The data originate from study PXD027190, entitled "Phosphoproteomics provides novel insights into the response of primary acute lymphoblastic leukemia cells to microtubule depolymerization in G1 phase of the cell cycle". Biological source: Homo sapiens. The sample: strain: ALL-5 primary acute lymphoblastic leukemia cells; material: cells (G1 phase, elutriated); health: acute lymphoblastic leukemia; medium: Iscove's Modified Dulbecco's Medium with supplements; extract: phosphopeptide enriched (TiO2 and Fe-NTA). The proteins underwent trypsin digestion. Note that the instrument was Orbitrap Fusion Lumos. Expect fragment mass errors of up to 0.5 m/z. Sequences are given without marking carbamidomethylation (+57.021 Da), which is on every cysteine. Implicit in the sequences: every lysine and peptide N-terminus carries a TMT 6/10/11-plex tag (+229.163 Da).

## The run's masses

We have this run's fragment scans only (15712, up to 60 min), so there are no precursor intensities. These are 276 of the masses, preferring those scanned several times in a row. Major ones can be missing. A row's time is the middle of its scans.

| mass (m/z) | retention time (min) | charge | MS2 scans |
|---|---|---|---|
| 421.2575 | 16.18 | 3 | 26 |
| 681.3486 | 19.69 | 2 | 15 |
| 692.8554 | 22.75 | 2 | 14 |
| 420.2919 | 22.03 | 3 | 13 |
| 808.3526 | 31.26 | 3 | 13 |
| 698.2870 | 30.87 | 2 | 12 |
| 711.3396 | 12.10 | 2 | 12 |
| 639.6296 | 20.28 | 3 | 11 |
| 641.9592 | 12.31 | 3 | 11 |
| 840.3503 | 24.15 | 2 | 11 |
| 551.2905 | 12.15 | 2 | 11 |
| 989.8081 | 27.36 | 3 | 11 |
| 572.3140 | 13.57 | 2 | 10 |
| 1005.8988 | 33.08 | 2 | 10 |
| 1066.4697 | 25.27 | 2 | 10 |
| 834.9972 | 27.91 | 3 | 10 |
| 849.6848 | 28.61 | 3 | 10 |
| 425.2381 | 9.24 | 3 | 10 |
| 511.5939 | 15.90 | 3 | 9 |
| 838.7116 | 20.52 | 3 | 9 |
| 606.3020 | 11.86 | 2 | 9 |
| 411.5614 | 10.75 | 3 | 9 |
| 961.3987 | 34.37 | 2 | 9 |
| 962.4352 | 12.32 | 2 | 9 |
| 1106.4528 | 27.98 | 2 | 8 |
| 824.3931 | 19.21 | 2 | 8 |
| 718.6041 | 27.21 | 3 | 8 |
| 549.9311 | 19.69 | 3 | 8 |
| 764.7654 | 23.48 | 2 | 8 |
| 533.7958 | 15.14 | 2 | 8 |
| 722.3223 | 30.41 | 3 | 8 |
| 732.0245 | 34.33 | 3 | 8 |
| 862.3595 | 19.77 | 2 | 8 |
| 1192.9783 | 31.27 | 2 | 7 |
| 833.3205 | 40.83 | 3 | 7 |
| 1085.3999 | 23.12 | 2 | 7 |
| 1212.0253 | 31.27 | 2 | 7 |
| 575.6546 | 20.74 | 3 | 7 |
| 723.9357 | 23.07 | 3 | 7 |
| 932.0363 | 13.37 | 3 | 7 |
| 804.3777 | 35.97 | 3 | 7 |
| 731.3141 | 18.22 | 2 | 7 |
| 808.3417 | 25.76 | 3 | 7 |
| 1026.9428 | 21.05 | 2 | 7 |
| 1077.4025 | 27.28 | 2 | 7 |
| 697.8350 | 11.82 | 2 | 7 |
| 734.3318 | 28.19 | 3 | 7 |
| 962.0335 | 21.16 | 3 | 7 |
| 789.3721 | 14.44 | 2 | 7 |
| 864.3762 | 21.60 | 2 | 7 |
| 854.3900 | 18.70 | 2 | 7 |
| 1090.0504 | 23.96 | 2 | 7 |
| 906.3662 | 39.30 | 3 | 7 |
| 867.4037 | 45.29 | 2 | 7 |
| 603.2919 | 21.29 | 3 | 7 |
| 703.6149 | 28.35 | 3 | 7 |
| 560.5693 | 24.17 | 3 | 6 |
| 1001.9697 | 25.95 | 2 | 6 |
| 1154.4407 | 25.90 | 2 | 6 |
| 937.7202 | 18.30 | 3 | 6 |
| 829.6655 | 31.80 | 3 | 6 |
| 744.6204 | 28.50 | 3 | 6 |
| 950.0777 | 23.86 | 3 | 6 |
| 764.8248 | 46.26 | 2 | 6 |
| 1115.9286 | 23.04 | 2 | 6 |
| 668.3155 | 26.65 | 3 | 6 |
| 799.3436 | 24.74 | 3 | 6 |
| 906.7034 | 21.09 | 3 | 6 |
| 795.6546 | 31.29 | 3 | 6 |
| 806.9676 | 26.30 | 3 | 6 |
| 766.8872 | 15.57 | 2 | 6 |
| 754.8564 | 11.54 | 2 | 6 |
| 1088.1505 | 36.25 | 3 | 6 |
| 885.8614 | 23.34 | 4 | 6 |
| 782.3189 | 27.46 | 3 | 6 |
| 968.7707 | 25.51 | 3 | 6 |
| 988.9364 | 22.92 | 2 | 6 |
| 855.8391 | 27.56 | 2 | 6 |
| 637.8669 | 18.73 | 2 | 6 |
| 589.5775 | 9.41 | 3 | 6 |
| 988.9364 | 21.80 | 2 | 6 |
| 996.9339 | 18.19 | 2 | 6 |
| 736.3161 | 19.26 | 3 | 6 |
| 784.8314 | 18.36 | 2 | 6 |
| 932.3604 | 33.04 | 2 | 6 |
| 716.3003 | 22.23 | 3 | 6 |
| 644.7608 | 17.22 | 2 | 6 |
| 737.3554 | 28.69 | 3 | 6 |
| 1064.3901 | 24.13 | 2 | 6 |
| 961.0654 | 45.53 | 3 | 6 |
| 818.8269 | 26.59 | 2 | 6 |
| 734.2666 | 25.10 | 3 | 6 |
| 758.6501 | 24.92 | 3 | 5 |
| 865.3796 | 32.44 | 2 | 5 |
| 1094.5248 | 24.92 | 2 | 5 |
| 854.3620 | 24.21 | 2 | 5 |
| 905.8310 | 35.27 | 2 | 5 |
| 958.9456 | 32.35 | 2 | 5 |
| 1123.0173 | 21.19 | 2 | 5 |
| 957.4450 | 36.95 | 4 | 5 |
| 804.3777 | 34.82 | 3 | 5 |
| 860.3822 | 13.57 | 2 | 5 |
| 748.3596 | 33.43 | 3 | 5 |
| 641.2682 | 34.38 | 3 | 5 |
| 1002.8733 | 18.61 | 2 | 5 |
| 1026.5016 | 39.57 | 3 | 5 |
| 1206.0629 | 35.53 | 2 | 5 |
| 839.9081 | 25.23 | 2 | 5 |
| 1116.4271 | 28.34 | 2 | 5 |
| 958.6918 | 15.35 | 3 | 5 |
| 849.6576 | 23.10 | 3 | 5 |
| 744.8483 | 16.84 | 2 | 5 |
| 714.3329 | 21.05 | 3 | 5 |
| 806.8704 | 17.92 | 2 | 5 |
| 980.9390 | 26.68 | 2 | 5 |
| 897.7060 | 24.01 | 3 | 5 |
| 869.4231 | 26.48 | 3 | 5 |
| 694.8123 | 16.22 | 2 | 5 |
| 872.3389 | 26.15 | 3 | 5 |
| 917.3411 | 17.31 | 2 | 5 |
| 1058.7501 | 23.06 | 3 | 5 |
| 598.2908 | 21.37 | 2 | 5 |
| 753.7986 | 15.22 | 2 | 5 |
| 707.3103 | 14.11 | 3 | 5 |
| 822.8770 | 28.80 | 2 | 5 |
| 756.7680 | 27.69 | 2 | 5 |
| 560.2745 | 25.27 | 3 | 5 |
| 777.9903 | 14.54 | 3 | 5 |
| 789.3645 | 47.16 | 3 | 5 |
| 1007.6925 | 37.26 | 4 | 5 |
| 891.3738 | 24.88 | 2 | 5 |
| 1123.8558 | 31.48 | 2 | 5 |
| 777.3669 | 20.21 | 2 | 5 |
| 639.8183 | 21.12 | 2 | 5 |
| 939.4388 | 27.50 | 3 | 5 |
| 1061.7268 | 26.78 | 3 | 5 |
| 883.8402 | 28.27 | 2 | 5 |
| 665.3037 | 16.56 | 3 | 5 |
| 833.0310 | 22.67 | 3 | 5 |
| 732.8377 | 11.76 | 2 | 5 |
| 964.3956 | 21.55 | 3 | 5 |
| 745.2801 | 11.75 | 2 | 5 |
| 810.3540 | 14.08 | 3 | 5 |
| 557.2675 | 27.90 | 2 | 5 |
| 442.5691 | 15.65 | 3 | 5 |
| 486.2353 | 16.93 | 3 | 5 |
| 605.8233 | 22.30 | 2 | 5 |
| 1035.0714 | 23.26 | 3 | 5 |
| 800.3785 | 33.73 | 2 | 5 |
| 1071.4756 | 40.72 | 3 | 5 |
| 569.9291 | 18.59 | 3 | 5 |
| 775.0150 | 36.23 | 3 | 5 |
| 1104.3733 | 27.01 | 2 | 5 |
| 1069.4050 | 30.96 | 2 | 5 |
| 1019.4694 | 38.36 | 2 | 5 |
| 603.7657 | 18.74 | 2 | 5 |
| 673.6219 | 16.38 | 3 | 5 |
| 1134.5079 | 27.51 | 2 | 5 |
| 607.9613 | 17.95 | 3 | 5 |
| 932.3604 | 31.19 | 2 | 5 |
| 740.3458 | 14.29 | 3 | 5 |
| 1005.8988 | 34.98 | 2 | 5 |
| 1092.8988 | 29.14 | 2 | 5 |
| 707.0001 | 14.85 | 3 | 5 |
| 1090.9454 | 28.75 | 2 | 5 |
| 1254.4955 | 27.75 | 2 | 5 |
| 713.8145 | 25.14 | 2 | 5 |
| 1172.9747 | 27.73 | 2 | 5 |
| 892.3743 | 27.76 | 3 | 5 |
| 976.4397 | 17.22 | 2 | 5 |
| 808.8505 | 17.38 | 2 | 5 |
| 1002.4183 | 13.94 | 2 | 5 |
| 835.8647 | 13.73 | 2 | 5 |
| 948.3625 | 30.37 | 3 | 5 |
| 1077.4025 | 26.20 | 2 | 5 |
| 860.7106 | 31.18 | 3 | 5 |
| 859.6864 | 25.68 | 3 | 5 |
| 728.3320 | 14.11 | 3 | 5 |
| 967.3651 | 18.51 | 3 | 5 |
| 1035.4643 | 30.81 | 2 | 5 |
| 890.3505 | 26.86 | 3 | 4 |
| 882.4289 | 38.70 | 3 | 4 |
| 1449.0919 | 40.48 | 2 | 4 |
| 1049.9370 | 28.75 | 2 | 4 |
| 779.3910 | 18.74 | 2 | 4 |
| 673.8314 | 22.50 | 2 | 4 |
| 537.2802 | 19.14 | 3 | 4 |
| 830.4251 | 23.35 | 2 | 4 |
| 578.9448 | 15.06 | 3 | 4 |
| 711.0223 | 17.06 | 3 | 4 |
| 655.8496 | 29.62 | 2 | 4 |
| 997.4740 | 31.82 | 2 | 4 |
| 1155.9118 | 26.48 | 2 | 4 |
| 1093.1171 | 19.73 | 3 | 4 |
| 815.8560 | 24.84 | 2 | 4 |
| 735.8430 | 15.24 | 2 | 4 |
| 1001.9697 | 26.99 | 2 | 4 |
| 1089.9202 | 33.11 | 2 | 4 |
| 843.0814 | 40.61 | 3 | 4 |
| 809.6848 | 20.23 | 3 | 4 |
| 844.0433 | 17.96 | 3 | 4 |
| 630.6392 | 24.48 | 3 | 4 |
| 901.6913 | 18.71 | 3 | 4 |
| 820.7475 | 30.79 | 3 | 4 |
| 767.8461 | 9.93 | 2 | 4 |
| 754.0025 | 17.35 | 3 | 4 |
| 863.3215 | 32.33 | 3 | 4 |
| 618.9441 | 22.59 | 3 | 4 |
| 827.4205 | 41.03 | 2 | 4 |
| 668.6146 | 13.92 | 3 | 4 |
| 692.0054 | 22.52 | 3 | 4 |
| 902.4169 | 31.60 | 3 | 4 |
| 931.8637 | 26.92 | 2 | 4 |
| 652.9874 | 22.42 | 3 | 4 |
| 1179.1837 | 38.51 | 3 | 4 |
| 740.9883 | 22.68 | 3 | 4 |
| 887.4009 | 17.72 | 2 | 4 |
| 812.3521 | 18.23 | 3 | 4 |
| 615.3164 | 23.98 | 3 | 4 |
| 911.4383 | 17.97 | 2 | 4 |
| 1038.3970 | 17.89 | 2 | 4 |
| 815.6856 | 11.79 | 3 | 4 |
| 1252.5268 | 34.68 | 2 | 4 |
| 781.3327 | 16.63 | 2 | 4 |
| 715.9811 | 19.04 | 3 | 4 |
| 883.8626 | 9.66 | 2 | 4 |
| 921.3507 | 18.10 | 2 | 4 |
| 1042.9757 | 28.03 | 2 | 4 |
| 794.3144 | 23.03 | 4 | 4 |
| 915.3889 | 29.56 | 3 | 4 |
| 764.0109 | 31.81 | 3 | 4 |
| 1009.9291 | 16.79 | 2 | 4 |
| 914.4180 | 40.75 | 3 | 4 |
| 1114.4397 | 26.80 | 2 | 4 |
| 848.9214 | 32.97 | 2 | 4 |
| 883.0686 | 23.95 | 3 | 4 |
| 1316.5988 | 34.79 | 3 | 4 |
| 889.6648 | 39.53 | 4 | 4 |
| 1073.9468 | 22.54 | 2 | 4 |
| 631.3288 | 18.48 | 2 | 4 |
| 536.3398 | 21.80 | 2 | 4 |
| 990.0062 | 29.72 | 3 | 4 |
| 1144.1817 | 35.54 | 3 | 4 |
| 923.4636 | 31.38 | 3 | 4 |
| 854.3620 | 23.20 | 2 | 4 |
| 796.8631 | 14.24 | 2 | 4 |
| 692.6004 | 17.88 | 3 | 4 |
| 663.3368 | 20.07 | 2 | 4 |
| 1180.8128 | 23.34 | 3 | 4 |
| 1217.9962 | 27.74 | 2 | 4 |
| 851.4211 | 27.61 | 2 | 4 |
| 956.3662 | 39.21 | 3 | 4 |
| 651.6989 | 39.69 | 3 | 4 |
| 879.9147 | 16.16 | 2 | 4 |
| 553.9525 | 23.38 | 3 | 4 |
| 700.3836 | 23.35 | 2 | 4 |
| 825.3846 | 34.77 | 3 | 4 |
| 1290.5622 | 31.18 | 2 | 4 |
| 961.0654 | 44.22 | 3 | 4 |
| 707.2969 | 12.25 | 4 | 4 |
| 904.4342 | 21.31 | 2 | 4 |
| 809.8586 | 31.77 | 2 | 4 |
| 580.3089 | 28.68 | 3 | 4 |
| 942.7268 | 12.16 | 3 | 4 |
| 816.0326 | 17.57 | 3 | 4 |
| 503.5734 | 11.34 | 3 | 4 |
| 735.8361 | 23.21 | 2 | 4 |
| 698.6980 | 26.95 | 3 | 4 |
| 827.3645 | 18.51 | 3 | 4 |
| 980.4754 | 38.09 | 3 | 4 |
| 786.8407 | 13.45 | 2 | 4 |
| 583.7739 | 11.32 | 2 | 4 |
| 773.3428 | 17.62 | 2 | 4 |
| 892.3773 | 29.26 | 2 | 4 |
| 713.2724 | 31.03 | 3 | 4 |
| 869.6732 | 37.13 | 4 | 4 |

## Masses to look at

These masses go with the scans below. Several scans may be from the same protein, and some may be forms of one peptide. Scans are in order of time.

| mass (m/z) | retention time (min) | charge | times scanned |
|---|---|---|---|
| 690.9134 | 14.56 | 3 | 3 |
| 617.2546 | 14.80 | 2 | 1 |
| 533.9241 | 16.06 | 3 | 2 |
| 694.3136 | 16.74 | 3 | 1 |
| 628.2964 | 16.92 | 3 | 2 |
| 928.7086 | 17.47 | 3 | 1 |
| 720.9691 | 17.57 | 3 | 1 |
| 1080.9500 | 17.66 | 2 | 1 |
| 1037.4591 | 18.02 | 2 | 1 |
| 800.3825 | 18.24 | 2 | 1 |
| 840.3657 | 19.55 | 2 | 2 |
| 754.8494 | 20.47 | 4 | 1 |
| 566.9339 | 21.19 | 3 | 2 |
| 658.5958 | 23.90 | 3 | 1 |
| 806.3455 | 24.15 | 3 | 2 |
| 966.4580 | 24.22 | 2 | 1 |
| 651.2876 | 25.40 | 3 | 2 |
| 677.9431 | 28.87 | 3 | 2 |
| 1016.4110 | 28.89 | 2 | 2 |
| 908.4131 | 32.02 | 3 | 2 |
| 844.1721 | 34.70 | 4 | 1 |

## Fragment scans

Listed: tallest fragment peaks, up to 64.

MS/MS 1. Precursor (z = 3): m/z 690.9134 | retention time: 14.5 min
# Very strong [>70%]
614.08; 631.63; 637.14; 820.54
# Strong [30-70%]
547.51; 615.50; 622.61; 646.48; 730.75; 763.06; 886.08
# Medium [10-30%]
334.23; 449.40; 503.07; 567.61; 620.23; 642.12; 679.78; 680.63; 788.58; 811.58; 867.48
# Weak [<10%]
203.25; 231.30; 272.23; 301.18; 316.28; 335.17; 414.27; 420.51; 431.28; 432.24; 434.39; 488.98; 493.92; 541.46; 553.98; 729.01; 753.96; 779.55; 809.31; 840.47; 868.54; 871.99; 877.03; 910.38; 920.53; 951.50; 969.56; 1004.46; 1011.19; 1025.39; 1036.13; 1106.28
Call: VNGDDHHEEDM[+15.9949]DMS[+79.9663]D (confidence 98%)
From: Serine/arginine-rich splicing factor 11 (SRSF11, Q05519)
Fragment annotation: 203.25 (y2-H3PO4+), 301.18 (y2+), 334.23 (y3-H3PO4+), 432.24 (y3+), 434.39 (b6++), 449.40 (y4-H3PO4+), 493.92 (b7-H2O++), 503.07 (b7++), 547.51 (y4+), 553.98 (y9-H3PO4++), 567.61 (b8++), 615.50 (b4+), 622.61 (y10-H3PO4++), 729.01 (y11++), 730.75 (b5+), 763.06 (b11++), 809.31 (y6+), 811.58 (b12-H2O++), 820.54 (b12++), 840.47 (y7-H3PO4+), 867.48 (b6+), 868.54 (b6+ isotope), 871.99 (y14++), 877.03 (b13-H2O++), 886.08 (b13++)

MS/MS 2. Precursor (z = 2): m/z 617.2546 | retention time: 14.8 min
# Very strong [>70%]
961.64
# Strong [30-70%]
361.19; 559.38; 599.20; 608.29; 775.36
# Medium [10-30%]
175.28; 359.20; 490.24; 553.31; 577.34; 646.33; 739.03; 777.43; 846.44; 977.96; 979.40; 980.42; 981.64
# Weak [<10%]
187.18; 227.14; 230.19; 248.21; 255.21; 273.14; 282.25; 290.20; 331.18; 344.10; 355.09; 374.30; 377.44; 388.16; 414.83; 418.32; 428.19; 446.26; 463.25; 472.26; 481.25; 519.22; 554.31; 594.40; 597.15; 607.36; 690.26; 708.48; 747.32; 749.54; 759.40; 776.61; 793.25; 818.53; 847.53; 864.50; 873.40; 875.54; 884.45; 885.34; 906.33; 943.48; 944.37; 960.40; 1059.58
Call: ESMS[+79.9663]EADR (confidence 85%); ES[+79.9663]MSEADR (confidence 10%)
From: Histone-lysine N-methyltransferase EHMT1 (EHMT1, Q9H9B1)
Fragment annotation (first sequence): 175.28 (y1+), 273.14 (y2-NH3+), 290.20 (y2+), 331.18 (a1+), 344.10 (y3-NH3+), 359.20 (b1+), 361.19 (y3+), 446.26 (b2+), 472.26 (y4-H2O+), 490.24 (y4+), 559.38 (b3-H2O+ or y5-H3PO4+), 577.34 (b3+), 608.29 (precursor-H2O++), 646.33 (b4-H3PO4+), 690.26 (y6-H3PO4+), 775.36 (b5-H3PO4+), 777.43 (y7-H3PO4+), 846.44 (b6-H3PO4+), 847.53 (b6-H3PO4+ isotope), 873.40 (b5+)

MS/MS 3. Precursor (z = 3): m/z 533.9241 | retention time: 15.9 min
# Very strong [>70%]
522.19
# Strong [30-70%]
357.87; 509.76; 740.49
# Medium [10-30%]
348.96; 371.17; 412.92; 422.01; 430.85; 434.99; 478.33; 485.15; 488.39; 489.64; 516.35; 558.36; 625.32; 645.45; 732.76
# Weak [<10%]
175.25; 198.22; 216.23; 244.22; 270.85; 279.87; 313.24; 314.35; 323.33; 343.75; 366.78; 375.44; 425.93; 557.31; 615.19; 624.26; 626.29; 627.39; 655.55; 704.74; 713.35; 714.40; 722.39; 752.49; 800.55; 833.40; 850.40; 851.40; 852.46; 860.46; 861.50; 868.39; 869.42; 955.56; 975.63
Call: LSQSSQDSS[+79.9663]PVR (confidence 90%); LSQSSQDS[+79.9663]SPVR (confidence 10%)
From: Histone acetyltransferase KAT7 (KAT7, O95251)
Fragment annotation (first sequence): 175.25 (y1+), 313.24 (y5++), 366.78 (b5++), 422.01 (b6-H2O++), 430.85 (b6++), 434.99 (y7++), 478.33 (y8++), 488.39 (b7++), 522.19 (y9++), 558.36 (b3+), 625.32 (y5+), 626.29 (y5+ isotope), 627.39 (b4-H2O+), 645.45 (b4+), 713.35 (b11++), 714.40 (b5-H2O+), 722.39 (y6-H2O+), 740.49 (y6+), 850.40 (y7-H2O+), 851.40 (y7-NH3+), 852.46 (y7-NH3+ isotope), 860.46 (b6+), 861.50 (b6+ isotope), 868.39 (y7+), 869.42 (y7+ isotope), 955.56 (y8+), 975.63 (b7+)

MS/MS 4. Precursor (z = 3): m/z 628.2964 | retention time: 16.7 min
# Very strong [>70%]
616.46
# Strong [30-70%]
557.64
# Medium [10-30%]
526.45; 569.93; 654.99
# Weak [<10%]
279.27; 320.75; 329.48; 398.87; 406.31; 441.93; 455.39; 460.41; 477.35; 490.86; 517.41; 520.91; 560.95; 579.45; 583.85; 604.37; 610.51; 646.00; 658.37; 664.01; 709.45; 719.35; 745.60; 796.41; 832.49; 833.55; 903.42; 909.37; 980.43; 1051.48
Call: VGS[+79.9663]PSGDAASSTPPSTR (confidence 95%); VGSPS[+79.9663]GDAASSTPPSTR (confidence 5%)
From: DNA-directed DNA/RNA polymerase mu (POLM, Q9NP87)
Fragment annotation (first sequence): 279.27 (y5++), 441.93 (b8-H3PO4++), 455.39 (b3-H3PO4+), 460.41 (y4+), 477.35 (b9-H3PO4++), 490.86 (b8++), 520.91 (b10-H3PO4++), 526.45 (b9++), 557.64 (y5+), 560.95 (b10-H2O++), 569.93 (b10++), 604.37 (b11-H2O++), 654.99 (b12-H2O++), 658.37 (y6+), 745.60 (y7+), 832.49 (y8+), 833.55 (y8+ isotope), 903.42 (y9+), 909.37 (b7+), 980.43 (b8+), 1051.48 (b9+)

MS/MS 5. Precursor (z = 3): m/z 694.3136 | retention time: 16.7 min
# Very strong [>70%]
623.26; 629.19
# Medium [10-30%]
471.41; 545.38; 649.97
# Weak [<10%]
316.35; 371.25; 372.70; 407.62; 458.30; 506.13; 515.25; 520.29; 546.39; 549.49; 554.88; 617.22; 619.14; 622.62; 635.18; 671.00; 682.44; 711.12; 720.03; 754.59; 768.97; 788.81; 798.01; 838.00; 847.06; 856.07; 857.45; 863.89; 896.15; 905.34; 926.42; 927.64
Call: SSARLS[+79.9663]QS[+79.9663]SQDSSPVR (confidence 50%); SSARLS[+79.9663]QSS[+79.9663]QDSSPVR (confidence 40%)
From: Histone acetyltransferase KAT7 (KAT7, O95251)
Fragment annotation (first sequence): 316.35 (b4++), 371.25 (y3+), 407.62 (b6-H3PO4++), 458.30 (y4+), 471.41 (b7-H3PO4++), 520.29 (b7++), 545.38 (y5+), 546.39 (y5+ isotope), 554.88 (b8-H3PO4++), 720.03 (b11-H3PO4++), 768.97 (b11++), 857.45 (y8-H2O+), 905.34 (b15-H3PO4++)

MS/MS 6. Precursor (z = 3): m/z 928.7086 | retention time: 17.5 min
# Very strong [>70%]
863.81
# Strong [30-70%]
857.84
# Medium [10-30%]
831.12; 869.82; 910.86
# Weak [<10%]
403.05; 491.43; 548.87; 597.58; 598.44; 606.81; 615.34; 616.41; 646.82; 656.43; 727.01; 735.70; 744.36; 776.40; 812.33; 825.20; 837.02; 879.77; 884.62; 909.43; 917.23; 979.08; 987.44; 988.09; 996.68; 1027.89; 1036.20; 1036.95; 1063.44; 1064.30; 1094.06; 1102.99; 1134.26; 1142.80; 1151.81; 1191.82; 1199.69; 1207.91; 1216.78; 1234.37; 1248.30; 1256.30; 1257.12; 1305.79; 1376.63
Call: no reliable match

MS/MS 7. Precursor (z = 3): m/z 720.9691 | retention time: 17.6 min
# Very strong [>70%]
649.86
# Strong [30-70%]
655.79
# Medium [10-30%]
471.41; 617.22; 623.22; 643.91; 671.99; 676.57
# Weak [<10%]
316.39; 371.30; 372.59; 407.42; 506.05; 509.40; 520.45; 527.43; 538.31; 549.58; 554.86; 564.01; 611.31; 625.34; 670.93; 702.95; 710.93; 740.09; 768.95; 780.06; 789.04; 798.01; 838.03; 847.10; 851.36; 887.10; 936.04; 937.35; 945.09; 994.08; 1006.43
Call: SSARLS[+79.9663]QSS[+79.9663]QDSS[+79.9663]PVR (confidence 40%); SSARLS[+79.9663]QS[+79.9663]SQDSS[+79.9663]PVR (confidence 30%); S[+79.9663]SARLSQSS[+79.9663]QDSS[+79.9663]PVR (confidence 5%); SS[+79.9663]ARLSQSS[+79.9663]QDSS[+79.9663]PVR (confidence 5%)
From: Histone acetyltransferase KAT7 (KAT7, O95251)
Fragment annotation (first sequence): 371.30 (y3+), 407.42 (b6-H3PO4++), 471.41 (b7-H3PO4++), 527.43 (y5-H3PO4+), 554.86 (b8-H2O++), 625.34 (y5+), 768.95 (b11++), 937.35 (y8-H3PO4+)

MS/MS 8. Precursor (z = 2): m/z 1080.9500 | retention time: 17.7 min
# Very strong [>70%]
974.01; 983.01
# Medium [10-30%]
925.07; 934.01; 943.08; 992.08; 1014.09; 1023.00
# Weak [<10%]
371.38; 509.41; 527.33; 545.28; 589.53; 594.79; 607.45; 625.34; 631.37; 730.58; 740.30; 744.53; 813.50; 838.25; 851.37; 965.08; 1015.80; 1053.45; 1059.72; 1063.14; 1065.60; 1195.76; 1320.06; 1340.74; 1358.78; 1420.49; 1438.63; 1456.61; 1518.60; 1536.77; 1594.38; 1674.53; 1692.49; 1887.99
Call: SSARLS[+79.9663]QS[+79.9663]SQDSS[+79.9663]PVR (confidence 35%); SSARLS[+79.9663]QSS[+79.9663]QDSS[+79.9663]PVR (confidence 30%); SSARLSQS[+79.9663]S[+79.9663]QDSS[+79.9663]PVR (confidence 10%)
From: Histone acetyltransferase KAT7 (KAT7, O95251), if the peptide is right
Fragment annotation (first sequence): 371.38 (y3+), 527.33 (y5-H3PO4+), 625.34 (y5+), 631.37 (b4+), 740.30 (y6+), 744.53 (b5+), 813.50 (b6-H3PO4+), 1195.76 (b9-H3PO4+), 1438.63 (b11-H3PO4+), 1518.60 (b11-H2O+), 1536.77 (b11+)

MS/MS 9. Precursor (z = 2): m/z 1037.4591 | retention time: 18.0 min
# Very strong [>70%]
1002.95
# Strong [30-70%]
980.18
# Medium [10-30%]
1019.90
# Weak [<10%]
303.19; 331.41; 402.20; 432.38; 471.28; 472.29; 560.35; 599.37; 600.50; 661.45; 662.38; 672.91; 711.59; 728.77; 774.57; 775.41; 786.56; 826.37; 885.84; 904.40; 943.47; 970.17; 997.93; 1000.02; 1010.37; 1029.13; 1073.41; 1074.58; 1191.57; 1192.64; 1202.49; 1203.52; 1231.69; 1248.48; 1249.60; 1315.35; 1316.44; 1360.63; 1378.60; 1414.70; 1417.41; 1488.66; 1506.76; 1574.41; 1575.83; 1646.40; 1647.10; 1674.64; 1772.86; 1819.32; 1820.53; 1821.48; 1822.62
Call: TAS[+79.9663]QEGCQELTQEQR (confidence 90%)
From: Peroxisomal ATPase PEX1 (PEX1, O43933)
Fragment annotation: 331.41 (b1+), 402.20 (b2+), 471.28 (b3-H3PO4+), 472.29 (b3-H3PO4+ isotope), 599.37 (b4-H3PO4+), 600.50 (b4-H3PO4+ isotope), 661.45 (y5+), 662.38 (y5+ isotope), 774.57 (y6+), 775.41 (y6+ isotope), 826.37 (b5+), 1073.41 (b8-H3PO4+), 1202.49 (b9-H3PO4+), 1248.48 (y10+)

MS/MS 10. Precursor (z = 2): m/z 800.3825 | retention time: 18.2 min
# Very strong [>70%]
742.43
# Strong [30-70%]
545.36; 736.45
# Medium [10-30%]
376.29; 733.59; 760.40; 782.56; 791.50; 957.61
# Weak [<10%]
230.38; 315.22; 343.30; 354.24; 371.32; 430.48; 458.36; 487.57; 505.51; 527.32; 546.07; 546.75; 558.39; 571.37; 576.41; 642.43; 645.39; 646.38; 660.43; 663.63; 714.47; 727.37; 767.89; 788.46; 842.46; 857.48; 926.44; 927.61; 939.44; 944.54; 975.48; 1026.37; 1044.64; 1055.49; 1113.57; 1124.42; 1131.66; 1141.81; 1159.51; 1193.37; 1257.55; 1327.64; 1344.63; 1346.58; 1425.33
Call: LSQSS[+79.9663]QDSSPVR (confidence 95%)
From: Histone acetyltransferase KAT7 (KAT7, O95251)
Fragment annotation: 315.22 (a1+), 343.30 (b1+), 354.24 (y3-NH3+), 371.32 (y3+), 430.48 (b2+), 458.36 (y4+), 527.32 (y5-H2O+), 545.36 (y5+), 558.39 (b3+), 645.39 (b4+), 646.38 (b4+ isotope), 660.43 (y6+), 714.47 (b5-H3PO4+), 788.46 (y7+), 791.50 (precursor-H2O++), 842.46 (b6-H3PO4+), 857.48 (y8-H3PO4+), 944.54 (y9-H3PO4+), 957.61 (b7-H3PO4+), 1044.64 (b8-H3PO4+), 1055.49 (b7+), 1131.66 (b9-H3PO4+), 1159.51 (y11-H3PO4+), 1327.64 (b11-H3PO4+)

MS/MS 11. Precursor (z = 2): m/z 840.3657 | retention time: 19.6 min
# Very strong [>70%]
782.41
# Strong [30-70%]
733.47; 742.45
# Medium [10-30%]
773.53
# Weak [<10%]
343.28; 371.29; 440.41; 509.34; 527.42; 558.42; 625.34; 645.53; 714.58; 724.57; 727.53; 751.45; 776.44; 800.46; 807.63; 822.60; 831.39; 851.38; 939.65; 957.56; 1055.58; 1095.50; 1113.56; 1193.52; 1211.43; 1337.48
Compared with scan 3, the neutral mass is about 79.97 Da heavier. The peaks in common include scan 3's b3+, b4+ and y5+. Moved by the same mass: that scan's b7+ to 1055.58.
Call: LSQSS[+79.9663]QDSS[+79.9663]PVR (confidence 70%); LSQS[+79.9663]SQDSS[+79.9663]PVR (confidence 10%); LSQSS[+79.9663]QDS[+79.9663]SPVR (confidence 5%)
From: Histone acetyltransferase KAT7 (KAT7, O95251)
Fragment annotation (first sequence): 343.28 (b1+), 371.29 (y3+), 440.41 (y4-H3PO4+), 509.34 (y8-H2O++), 527.42 (y5-H3PO4+), 558.42 (b3+), 625.34 (y5+), 645.53 (b4+), 714.58 (b5-H3PO4+), 831.39 (precursor-H2O++), 851.38 (y7-NH3+), 957.56 (b7-H3PO4+), 1055.58 (b7+)

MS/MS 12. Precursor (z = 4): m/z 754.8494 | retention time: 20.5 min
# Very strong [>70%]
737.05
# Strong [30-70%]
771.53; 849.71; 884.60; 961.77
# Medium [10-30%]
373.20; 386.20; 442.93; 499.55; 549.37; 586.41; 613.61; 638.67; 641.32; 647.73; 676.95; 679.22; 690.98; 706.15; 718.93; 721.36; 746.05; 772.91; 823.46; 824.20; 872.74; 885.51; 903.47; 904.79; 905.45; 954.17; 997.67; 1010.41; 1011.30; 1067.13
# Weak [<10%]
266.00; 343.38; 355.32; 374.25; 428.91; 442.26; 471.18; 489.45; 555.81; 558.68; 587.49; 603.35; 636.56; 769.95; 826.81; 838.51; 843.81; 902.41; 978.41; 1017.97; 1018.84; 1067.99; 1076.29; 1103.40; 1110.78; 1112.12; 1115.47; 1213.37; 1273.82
Call: LQDQGLILYHQHQHSCCES[+79.9663]PTR (confidence 90%); LQDQGLILYHQHQHS[+79.9663]CCESPTR (confidence 5%)
From: DNA-directed DNA/RNA polymerase mu (POLM, Q9NP87)
Fragment annotation (first sequence): 343.38 (b1+), 355.32 (y3-H2O+), 373.20 (y3+), 374.25 (y3+ isotope), 442.26 (y4-H3PO4+), 442.93 (b6++), 499.55 (b7++), 586.41 (b3+), 587.49 (b3+ isotope), 636.56 (y14+++), 676.95 (b15+++), 690.98 (y11-H3PO4++), 706.15 (b10++), 769.95 (b11++), 771.53 (b5+), 823.46 (y13-H3PO4++), 838.51 (b12++), 849.71 (y20+++ or b19-H3PO4+++), 872.74 (y13++), 884.60 (b6+), 885.51 (b6+ isotope), 902.41 (b13++), 954.17 (y14++), 961.77 (y15-H3PO4++), 978.41 (y8-H3PO4+), 997.67 (b7+), 1010.41 (y15++), 1017.97 (y16-H3PO4++), 1067.13 (y16++), 1076.29 (y8+), 1103.40 (y18-H3PO4++), 1110.78 (b8+), 1115.47 (y9-H3PO4+), 1213.37 (y9+)

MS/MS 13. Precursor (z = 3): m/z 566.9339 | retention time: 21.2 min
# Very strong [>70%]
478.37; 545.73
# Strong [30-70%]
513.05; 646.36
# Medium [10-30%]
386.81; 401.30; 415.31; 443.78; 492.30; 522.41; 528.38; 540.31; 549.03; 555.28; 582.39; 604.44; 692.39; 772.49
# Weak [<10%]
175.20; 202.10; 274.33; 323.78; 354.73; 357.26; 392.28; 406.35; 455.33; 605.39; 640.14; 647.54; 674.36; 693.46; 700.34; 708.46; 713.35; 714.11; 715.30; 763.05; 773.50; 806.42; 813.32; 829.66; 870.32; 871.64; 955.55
Call: FDLSHGS[+79.9663]PQM[+15.9949]VR (confidence 99%)
From: Kinase suppressor of Ras 1 (KSR1, Q8IVT5)
Fragment annotation: 323.78 (y5++), 386.81 (y7-H3PO4++), 406.35 (b5-H2O++), 415.31 (b5++), 443.78 (b6++), 455.33 (y8-H3PO4++), 478.37 (b7-H3PO4++), 492.30 (b2+), 555.28 (y10-H3PO4++), 604.44 (y10++), 605.39 (b3+), 646.36 (y5+), 647.54 (y5+ isotope), 674.36 (b4-H2O+), 692.39 (b4+), 693.46 (b4+ isotope), 713.35 (b10++), 715.30 (y6-H3PO4+), 763.05 (b11++), 772.49 (y7-H3PO4+), 773.50 (y7-H3PO4+ isotope), 813.32 (y6+), 870.32 (y7+), 955.55 (b7-H3PO4+)

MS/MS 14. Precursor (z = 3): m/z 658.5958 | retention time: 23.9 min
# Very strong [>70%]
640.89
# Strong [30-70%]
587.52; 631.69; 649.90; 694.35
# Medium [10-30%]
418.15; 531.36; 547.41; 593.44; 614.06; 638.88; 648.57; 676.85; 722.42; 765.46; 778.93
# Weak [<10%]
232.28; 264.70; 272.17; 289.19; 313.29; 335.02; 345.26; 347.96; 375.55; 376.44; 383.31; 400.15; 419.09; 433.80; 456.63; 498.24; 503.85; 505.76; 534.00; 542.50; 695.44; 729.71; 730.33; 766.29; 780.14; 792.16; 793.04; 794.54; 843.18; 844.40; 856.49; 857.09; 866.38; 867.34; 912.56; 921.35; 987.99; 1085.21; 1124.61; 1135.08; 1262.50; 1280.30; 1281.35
Call: NEDS[+79.9663]GS[+79.9663]ETAYLENR (confidence 99%)
From: Coiled-coil domain-containing protein 14 (CCDC14, Q49A88)
Fragment annotation: 289.19 (y2+), 347.96 (y5++), 383.31 (y6++), 418.15 (y3+), 419.09 (y3+ isotope), 433.80 (y7++), 498.24 (y8++), 505.76 (b7-H3PO4++), 531.36 (y4+), 631.69 (b9-H2O++), 640.89 (b9++), 694.35 (y5+), 695.44 (y5+ isotope), 722.42 (b10++), 729.71 (b11-H3PO4++), 765.46 (y6+), 766.29 (y6+ isotope), 778.93 (b11++), 866.38 (y7+), 867.34 (y7+ isotope), 1280.30 (b9+), 1281.35 (b9+ isotope)

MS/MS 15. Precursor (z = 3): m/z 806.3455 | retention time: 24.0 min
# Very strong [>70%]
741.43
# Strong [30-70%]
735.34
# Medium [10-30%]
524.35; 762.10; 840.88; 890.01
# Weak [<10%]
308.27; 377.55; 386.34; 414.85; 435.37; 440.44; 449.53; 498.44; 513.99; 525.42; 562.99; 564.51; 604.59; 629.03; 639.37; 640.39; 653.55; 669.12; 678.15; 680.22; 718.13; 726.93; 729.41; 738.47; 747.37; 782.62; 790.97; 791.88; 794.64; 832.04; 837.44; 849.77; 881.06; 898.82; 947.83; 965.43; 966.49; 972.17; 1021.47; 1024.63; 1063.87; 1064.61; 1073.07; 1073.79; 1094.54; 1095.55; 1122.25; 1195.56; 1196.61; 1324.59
Call: QTRS[+79.9663]SGS[+79.9663]ETEQVVDFSDR (confidence 45%); QTRSS[+79.9663]GS[+79.9663]ETEQVVDFSDR (confidence 45%); QT[+79.9663]RSSGS[+79.9663]ETEQVVDFSDR (confidence 5%)
From: Histone acetyltransferase KAT7 (KAT7, O95251)
Fragment annotation (first sequence): 386.34 (b5-H3PO4++), 414.85 (b6-H3PO4++), 498.44 (b7-H3PO4++), 524.35 (y4+), 525.42 (y4+ isotope), 562.99 (b8-H3PO4++), 639.37 (y5+), 640.39 (y5+ isotope), 678.15 (b10-H3PO4++), 726.93 (b10++), 738.47 (y6+), 741.43 (b11-H3PO4++), 790.97 (b11++), 837.44 (y7+), 890.01 (b13++), 898.82 (b14-H3PO4++), 947.83 (b14++), 965.43 (y8+), 966.49 (y8+ isotope), 1094.54 (y9+), 1095.55 (y9+ isotope), 1122.25 (b17++), 1195.56 (y10+), 1196.61 (y10+ isotope)

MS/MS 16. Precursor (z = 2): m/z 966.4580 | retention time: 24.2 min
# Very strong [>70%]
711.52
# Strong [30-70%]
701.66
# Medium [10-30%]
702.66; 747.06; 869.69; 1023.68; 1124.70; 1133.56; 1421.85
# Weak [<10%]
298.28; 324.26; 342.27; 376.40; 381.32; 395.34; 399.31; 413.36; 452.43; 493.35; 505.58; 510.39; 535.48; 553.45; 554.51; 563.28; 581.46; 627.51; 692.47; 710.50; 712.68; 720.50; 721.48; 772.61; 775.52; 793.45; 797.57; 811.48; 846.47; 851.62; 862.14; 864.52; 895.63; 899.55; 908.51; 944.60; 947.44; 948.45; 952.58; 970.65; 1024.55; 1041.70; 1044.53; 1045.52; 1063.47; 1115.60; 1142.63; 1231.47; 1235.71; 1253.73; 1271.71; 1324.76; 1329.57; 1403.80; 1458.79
Call: WLAS[+79.9663]AADDHT[+79.9663]VK (confidence 45%)
From: Katanin p80 WD40 repeat-containing subunit B1 (KATNB1, Q9BVA0), if the peptide is right
Fragment annotation: 376.40 (y1+), 775.52 (y4-H2O+), 793.45 (y4+), 811.48 (b6-H3PO4+), 908.51 (y5+), 1023.68 (y6+), 1041.70 (b8-H3PO4+), 1458.79 (b11-H3PO4+)

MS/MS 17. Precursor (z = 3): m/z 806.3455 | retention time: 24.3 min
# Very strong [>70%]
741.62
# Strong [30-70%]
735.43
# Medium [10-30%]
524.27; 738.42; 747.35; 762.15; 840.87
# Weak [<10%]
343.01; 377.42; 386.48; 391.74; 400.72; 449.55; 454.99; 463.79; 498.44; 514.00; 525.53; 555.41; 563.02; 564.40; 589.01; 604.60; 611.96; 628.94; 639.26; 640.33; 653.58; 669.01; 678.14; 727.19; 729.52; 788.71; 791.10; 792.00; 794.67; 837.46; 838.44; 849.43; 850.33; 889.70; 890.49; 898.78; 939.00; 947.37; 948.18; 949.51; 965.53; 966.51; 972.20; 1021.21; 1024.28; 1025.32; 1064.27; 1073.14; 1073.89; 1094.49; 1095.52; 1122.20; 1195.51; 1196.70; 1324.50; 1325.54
Call: QTRS[+79.9663]SGS[+79.9663]ETEQVVDFSDR (confidence 50%); QTRS[+79.9663]S[+79.9663]GSETEQVVDFSDR (confidence 15%); QT[+79.9663]RSSGS[+79.9663]ETEQVVDFSDR (confidence 15%); QTRSS[+79.9663]GS[+79.9663]ETEQVVDFSDR (confidence 15%)
From: Histone acetyltransferase KAT7 (KAT7, O95251)
Fragment annotation (first sequence): 386.48 (b5-H3PO4++), 391.74 (b4++), 463.79 (b6++), 498.44 (b7-H3PO4++), 524.27 (y4+), 563.02 (b8-H3PO4++), 639.26 (y5+), 640.33 (y5+ isotope), 738.42 (y6+), 741.62 (b11-H3PO4++), 791.10 (b11++), 837.46 (y7+), 838.44 (y7+ isotope), 898.78 (b14-H3PO4++), 965.53 (y8+), 966.51 (y8+ isotope), 1073.14 (b17-H3PO4++), 1094.49 (y9+), 1095.52 (y9+ isotope), 1122.20 (b17++), 1195.51 (y10+), 1196.70 (y10+ isotope)

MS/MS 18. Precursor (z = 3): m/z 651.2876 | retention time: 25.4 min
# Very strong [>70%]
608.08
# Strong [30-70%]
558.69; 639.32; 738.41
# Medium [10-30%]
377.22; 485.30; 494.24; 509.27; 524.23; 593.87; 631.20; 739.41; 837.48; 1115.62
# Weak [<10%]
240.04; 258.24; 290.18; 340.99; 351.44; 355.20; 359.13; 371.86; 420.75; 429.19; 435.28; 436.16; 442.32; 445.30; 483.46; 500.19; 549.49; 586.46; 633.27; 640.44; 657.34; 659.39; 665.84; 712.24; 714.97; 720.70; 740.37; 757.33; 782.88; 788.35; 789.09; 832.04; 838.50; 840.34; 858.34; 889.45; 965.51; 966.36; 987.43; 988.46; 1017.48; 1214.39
Call: SSGS[+79.9663]ETEQVVDFSDR (confidence 40%); SS[+79.9663]GSETEQVVDFSDR (confidence 35%); S[+79.9663]SGSETEQVVDFSDR (confidence 25%)
From: Histone acetyltransferase KAT7 (KAT7, O95251)
Fragment annotation (first sequence): 290.18 (y2+), 377.22 (y3+), 445.30 (b7-H3PO4++), 483.46 (y8++), 485.30 (b7-H2O++), 494.24 (b7++), 509.27 (b8-H3PO4++), 524.23 (y4+), 558.69 (b8++ or b9-H3PO4++), 608.08 (b9++), 639.32 (y5+), 640.44 (y5+ isotope), 657.34 (b10++), 659.39 (b5-H3PO4+), 665.84 (b11-H3PO4++), 714.97 (b11++), 738.41 (y6+), 757.33 (b5+), 788.35 (b12++), 832.04 (b13++), 837.48 (y7+), 838.50 (y7+ isotope), 858.34 (b6+), 889.45 (b7-H3PO4+), 965.51 (y8+), 966.36 (y8+ isotope), 987.43 (b7+), 988.46 (b7+ isotope), 1017.48 (b8-H3PO4+), 1115.62 (b8+)

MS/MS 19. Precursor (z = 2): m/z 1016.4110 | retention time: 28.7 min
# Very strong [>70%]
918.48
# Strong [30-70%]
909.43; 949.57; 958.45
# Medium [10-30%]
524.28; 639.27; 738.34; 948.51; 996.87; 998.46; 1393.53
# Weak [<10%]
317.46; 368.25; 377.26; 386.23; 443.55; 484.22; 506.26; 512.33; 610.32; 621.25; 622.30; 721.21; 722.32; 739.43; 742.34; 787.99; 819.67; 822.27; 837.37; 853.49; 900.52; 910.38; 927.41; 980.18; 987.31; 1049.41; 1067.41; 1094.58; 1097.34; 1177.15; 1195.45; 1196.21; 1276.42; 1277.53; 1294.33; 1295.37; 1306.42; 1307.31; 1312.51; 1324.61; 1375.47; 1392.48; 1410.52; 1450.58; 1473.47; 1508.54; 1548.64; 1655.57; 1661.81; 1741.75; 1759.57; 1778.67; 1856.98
Call: SS[+79.9663]GS[+79.9663]ETEQVVDFSDR (confidence 85%); S[+79.9663]SGS[+79.9663]ETEQVVDFSDR (confidence 15%)
From: Histone acetyltransferase KAT7 (KAT7, O95251)
Fragment annotation (first sequence): 386.23 (b2-H3PO4+), 484.22 (b2+), 506.26 (y4-H2O+), 524.28 (y4+), 610.32 (b4-H3PO4+), 639.27 (y5+), 738.34 (y6+), 948.51 (y8-NH3+), 1094.58 (y9+), 1097.34 (b8-H3PO4+), 1195.45 (b8+ or y10+), 1276.42 (b9-H2O+), 1294.33 (b9+), 1295.37 (b9+ isotope), 1324.61 (y11+), 1393.53 (b10+), 1410.52 (b11-H3PO4+), 1450.58 (y13-H3PO4+), 1508.54 (b11+), 1655.57 (b12+)

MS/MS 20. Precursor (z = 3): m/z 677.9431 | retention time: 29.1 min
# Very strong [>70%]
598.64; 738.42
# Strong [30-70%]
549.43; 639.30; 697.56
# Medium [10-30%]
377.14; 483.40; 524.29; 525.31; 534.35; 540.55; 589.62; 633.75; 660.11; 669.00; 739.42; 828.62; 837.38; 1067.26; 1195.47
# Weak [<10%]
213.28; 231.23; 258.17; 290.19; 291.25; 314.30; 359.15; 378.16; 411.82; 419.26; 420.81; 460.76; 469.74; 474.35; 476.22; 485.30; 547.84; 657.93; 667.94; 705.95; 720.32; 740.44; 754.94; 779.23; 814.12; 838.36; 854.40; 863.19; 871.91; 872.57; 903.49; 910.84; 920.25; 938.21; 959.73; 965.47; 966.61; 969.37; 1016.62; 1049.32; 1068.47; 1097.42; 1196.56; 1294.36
Call: S[+79.9663]SGS[+79.9663]ETEQVVDFSDR (confidence 45%); SS[+79.9663]GS[+79.9663]ETEQVVDFSDR (confidence 30%); S[+79.9663]S[+79.9663]GSETEQVVDFSDR (confidence 5%); SSGS[+79.9663]ET[+79.9663]EQVVDFSDR (confidence 5%)
From: Histone acetyltransferase KAT7 (KAT7, O95251)
Fragment annotation (first sequence): 290.19 (y2+), 359.15 (y3-H2O+), 377.14 (y3+), 378.16 (y3+ isotope), 474.35 (y8-H2O++), 483.40 (y8++), 485.30 (b7-H3PO4++), 524.29 (y4+), 534.35 (b7++), 547.84 (y9++), 549.43 (b8-H3PO4++), 598.64 (y10++ or b8++), 639.30 (y5+), 697.56 (b10++), 705.95 (b11-H3PO4++), 720.32 (y6-H2O+), 738.42 (y6+), 739.42 (y6+ isotope), 754.94 (b11++), 779.23 (b12-H3PO4++), 828.62 (b12++), 837.38 (y7+ or b5+), 871.91 (b13++), 938.21 (b6+), 965.47 (y8+), 966.61 (y8+ isotope), 969.37 (b7-H3PO4+), 1049.32 (b7-H2O+), 1067.26 (b7+), 1097.42 (b8-H3PO4+), 1195.47 (b8+ or y10+)

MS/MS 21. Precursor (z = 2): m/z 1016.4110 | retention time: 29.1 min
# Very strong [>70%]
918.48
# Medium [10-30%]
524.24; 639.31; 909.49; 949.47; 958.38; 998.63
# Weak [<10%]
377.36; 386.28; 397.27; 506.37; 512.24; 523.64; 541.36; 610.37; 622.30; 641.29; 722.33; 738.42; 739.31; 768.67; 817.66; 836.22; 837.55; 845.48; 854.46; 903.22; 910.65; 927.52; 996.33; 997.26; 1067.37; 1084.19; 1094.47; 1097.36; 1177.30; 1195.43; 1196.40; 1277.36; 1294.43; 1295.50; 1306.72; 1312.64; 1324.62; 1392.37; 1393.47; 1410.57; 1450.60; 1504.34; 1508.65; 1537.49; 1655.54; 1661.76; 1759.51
Same precursor as scan 19 and at about the same time. A modification may sit on another residue here, which would move the fragments between the two sites. Recurring here: scan 19's b9+, b11+, y4+, y5+, y6+, y9+ and y11+.
Call: S[+79.9663]SGS[+79.9663]ETEQVVDFSDR (confidence 75%); SS[+79.9663]GS[+79.9663]ETEQVVDFSDR (confidence 15%)
From: Histone acetyltransferase KAT7 (KAT7, O95251)
Fragment annotation (first sequence): 386.28 (b2-H3PO4+), 506.37 (y4-H2O+), 524.24 (y4+), 610.37 (b4-H3PO4+), 639.31 (y5+), 738.42 (y6+), 739.31 (b5-H3PO4+), 837.55 (y7+), 1067.37 (b7+), 1094.47 (y9+), 1097.36 (b8-H3PO4+), 1277.36 (b9-NH3+), 1294.43 (b9+), 1324.62 (y11+), 1410.57 (b11-H3PO4+), 1450.60 (y13-H3PO4+), 1508.65 (b11+), 1759.51 (b14-H3PO4+)

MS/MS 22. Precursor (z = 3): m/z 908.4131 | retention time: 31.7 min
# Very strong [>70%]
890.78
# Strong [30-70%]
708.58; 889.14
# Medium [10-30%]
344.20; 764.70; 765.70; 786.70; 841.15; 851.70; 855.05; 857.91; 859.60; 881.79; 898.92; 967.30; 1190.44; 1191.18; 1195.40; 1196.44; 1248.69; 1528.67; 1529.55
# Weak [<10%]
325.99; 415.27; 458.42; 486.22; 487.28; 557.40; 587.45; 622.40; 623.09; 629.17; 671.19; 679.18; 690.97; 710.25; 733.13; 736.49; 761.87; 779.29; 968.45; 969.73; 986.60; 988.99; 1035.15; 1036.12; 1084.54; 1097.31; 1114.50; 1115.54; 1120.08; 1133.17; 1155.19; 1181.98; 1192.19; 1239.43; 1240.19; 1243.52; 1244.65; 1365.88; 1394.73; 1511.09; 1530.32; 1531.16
Call: QASAAQEAQEDGLPDTS[+79.9663]SAAAADPL (confidence 40%); QASAAQEAQEDGLPDTSS[+79.9663]AAAADPL (confidence 35%); QASAAQEAQEDGLPDT[+79.9663]SSAAAADPL (confidence 10%)
From: Histone-lysine N-methyltransferase EHMT1 (EHMT1, Q9H9B1)
Fragment annotation (first sequence): 344.20 (y3+), 415.27 (y4+), 486.22 (y5+), 557.40 (y6+), 587.45 (b4+), 708.58 (b12++), 764.70 (b13++), 986.60 (b8+), 1035.15 (b19-H3PO4++), 1114.50 (b9+), 1115.54 (b9+ isotope), 1155.19 (b21++), 1190.44 (b22++), 1195.40 (y12+), 1196.44 (y12+ isotope), 1243.52 (b10+), 1244.65 (b10+ isotope), 1528.67 (b13+)

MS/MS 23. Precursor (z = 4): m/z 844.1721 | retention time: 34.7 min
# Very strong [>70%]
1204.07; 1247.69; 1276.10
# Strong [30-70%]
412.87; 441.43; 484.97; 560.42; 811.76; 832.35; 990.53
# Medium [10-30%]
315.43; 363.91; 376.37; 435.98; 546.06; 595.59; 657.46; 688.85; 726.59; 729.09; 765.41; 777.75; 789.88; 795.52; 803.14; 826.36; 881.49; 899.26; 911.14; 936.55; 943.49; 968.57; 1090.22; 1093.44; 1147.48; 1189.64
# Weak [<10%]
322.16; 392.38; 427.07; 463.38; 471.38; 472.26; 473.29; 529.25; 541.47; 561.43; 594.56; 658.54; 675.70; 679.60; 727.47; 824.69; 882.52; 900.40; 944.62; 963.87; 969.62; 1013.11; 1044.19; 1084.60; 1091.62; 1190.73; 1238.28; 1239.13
Call: IQPEDMFVCDINEKDISGPS[+79.9663]PSK (confidence 98%)
From: Methylthioribulose-1-phosphate dehydratase (APIP, Q96GX9)
Fragment annotation: 315.43 (y4-H3PO4++ or a1+), 363.91 (y5-H3PO4++), 376.37 (y1+), 392.38 (y6-H3PO4++), 412.87 (y5++), 435.98 (y7-H3PO4++), 441.43 (y6++), 463.38 (y2+), 471.38 (b2+), 484.97 (y7++), 529.25 (y11-H3PO4+++), 541.47 (y8++), 546.06 (b7++), 560.42 (y3+), 561.43 (y3+ isotope), 595.59 (b8++), 726.59 (y5-H3PO4+), 777.75 (y10++), 795.52 (b5-NH3+), 824.69 (y5+), 881.49 (y6+), 882.52 (y6+ isotope), 899.26 (y12++), 911.14 (b13++), 936.55 (y20+++), 943.49 (b6+), 944.62 (b6+ isotope), 968.57 (y7+), 969.62 (y7+ isotope), 1013.11 (y14++), 1044.19 (y15-H3PO4++), 1093.44 (y15++ or y16-H3PO4++), 1147.48 (b15++), 1189.64 (b8+), 1190.73 (b8+ isotope), 1204.07 (b16++), 1238.28 (b17-H2O++), 1276.10 (b18++)

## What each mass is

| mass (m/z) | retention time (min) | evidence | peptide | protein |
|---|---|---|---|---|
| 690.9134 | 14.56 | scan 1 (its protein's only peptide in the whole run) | VNGDDHHEEDM[+15.9949]DMS[+79.9663]D | SRSF11 (rests on one peptide) |
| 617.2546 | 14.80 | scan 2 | ESMS[+79.9663]EADR (site uncertain) | EHMT1 |
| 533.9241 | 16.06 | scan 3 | LSQSSQDSS[+79.9663]PVR (site uncertain) | KAT7 |
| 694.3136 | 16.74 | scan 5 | SSARLS[+79.9663]QS[+79.9663]SQDSSPVR (site uncertain) | KAT7 |
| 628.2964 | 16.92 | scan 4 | VGS[+79.9663]PSGDAASSTPPSTR (site uncertain) | POLM |
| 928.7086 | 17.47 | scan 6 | unlabelled | - |
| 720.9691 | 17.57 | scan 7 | SSARLS[+79.9663]QSS[+79.9663]QDSS[+79.9663]PVR (site uncertain) | KAT7 |
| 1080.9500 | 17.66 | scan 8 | SSARLS[+79.9663]QS[+79.9663]SQDSS[+79.9663]PVR (only a guess) | KAT7, if the peptide is right |
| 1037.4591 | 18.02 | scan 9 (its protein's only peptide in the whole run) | TAS[+79.9663]QEGCQELTQEQR | PEX1 (rests on one peptide) |
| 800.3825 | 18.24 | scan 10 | LSQSS[+79.9663]QDSSPVR | KAT7 |
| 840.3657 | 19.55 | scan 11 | LSQSS[+79.9663]QDSS[+79.9663]PVR (site uncertain) | KAT7 |
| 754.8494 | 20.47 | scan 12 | LQDQGLILYHQHQHSCCES[+79.9663]PTR (site uncertain) | POLM |
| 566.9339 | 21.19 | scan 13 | FDLSHGS[+79.9663]PQM[+15.9949]VR | KSR1 |
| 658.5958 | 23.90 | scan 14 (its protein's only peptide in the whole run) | NEDS[+79.9663]GS[+79.9663]ETAYLENR | CCDC14 (rests on one peptide) |
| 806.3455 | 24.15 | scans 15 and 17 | QTRS[+79.9663]SGS[+79.9663]ETEQVVDFSDR (site uncertain) | KAT7 |
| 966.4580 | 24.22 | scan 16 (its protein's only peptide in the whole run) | WLAS[+79.9663]AADDHT[+79.9663]VK (only a guess) | KATNB1, if the peptide is right (rests on one peptide) |
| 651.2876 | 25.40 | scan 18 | SSGS[+79.9663]ETEQVVDFSDR (site uncertain) | KAT7 |
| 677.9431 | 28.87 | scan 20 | S[+79.9663]SGS[+79.9663]ETEQVVDFSDR (site uncertain) | KAT7 |
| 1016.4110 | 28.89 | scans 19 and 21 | SS[+79.9663]GS[+79.9663]ETEQVVDFSDR (site uncertain) | KAT7 |
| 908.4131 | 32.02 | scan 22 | QASAAQEAQEDGLPDTS[+79.9663]SAAAADPL (site uncertain) | EHMT1 |
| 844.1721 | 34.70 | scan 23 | IQPEDMFVCDINEKDISGPS[+79.9663]PSK | APIP |

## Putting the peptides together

- Scans 2 and 22: 2 peptides of Histone-lysine N-methyltransferase EHMT1 (EHMT1, Q9H9B1). These scans cover residues 380-387 and 1274-1298 of its 1298 residues.
- Scans 3, 5, 7, 10, 11, 15, 17, 18, 19, 20 and 21: 4 peptides of Histone acetyltransferase KAT7 (KAT7, O95251). These scans cover residues 45-60 and 96-113 of its 611 residues. Scan 8 may belong here too.
- Scans 4 and 12: 2 peptides of DNA-directed DNA/RNA polymerase mu (POLM, Q9NP87). These scans cover residues 10-26 and 354-375 of its 494 residues.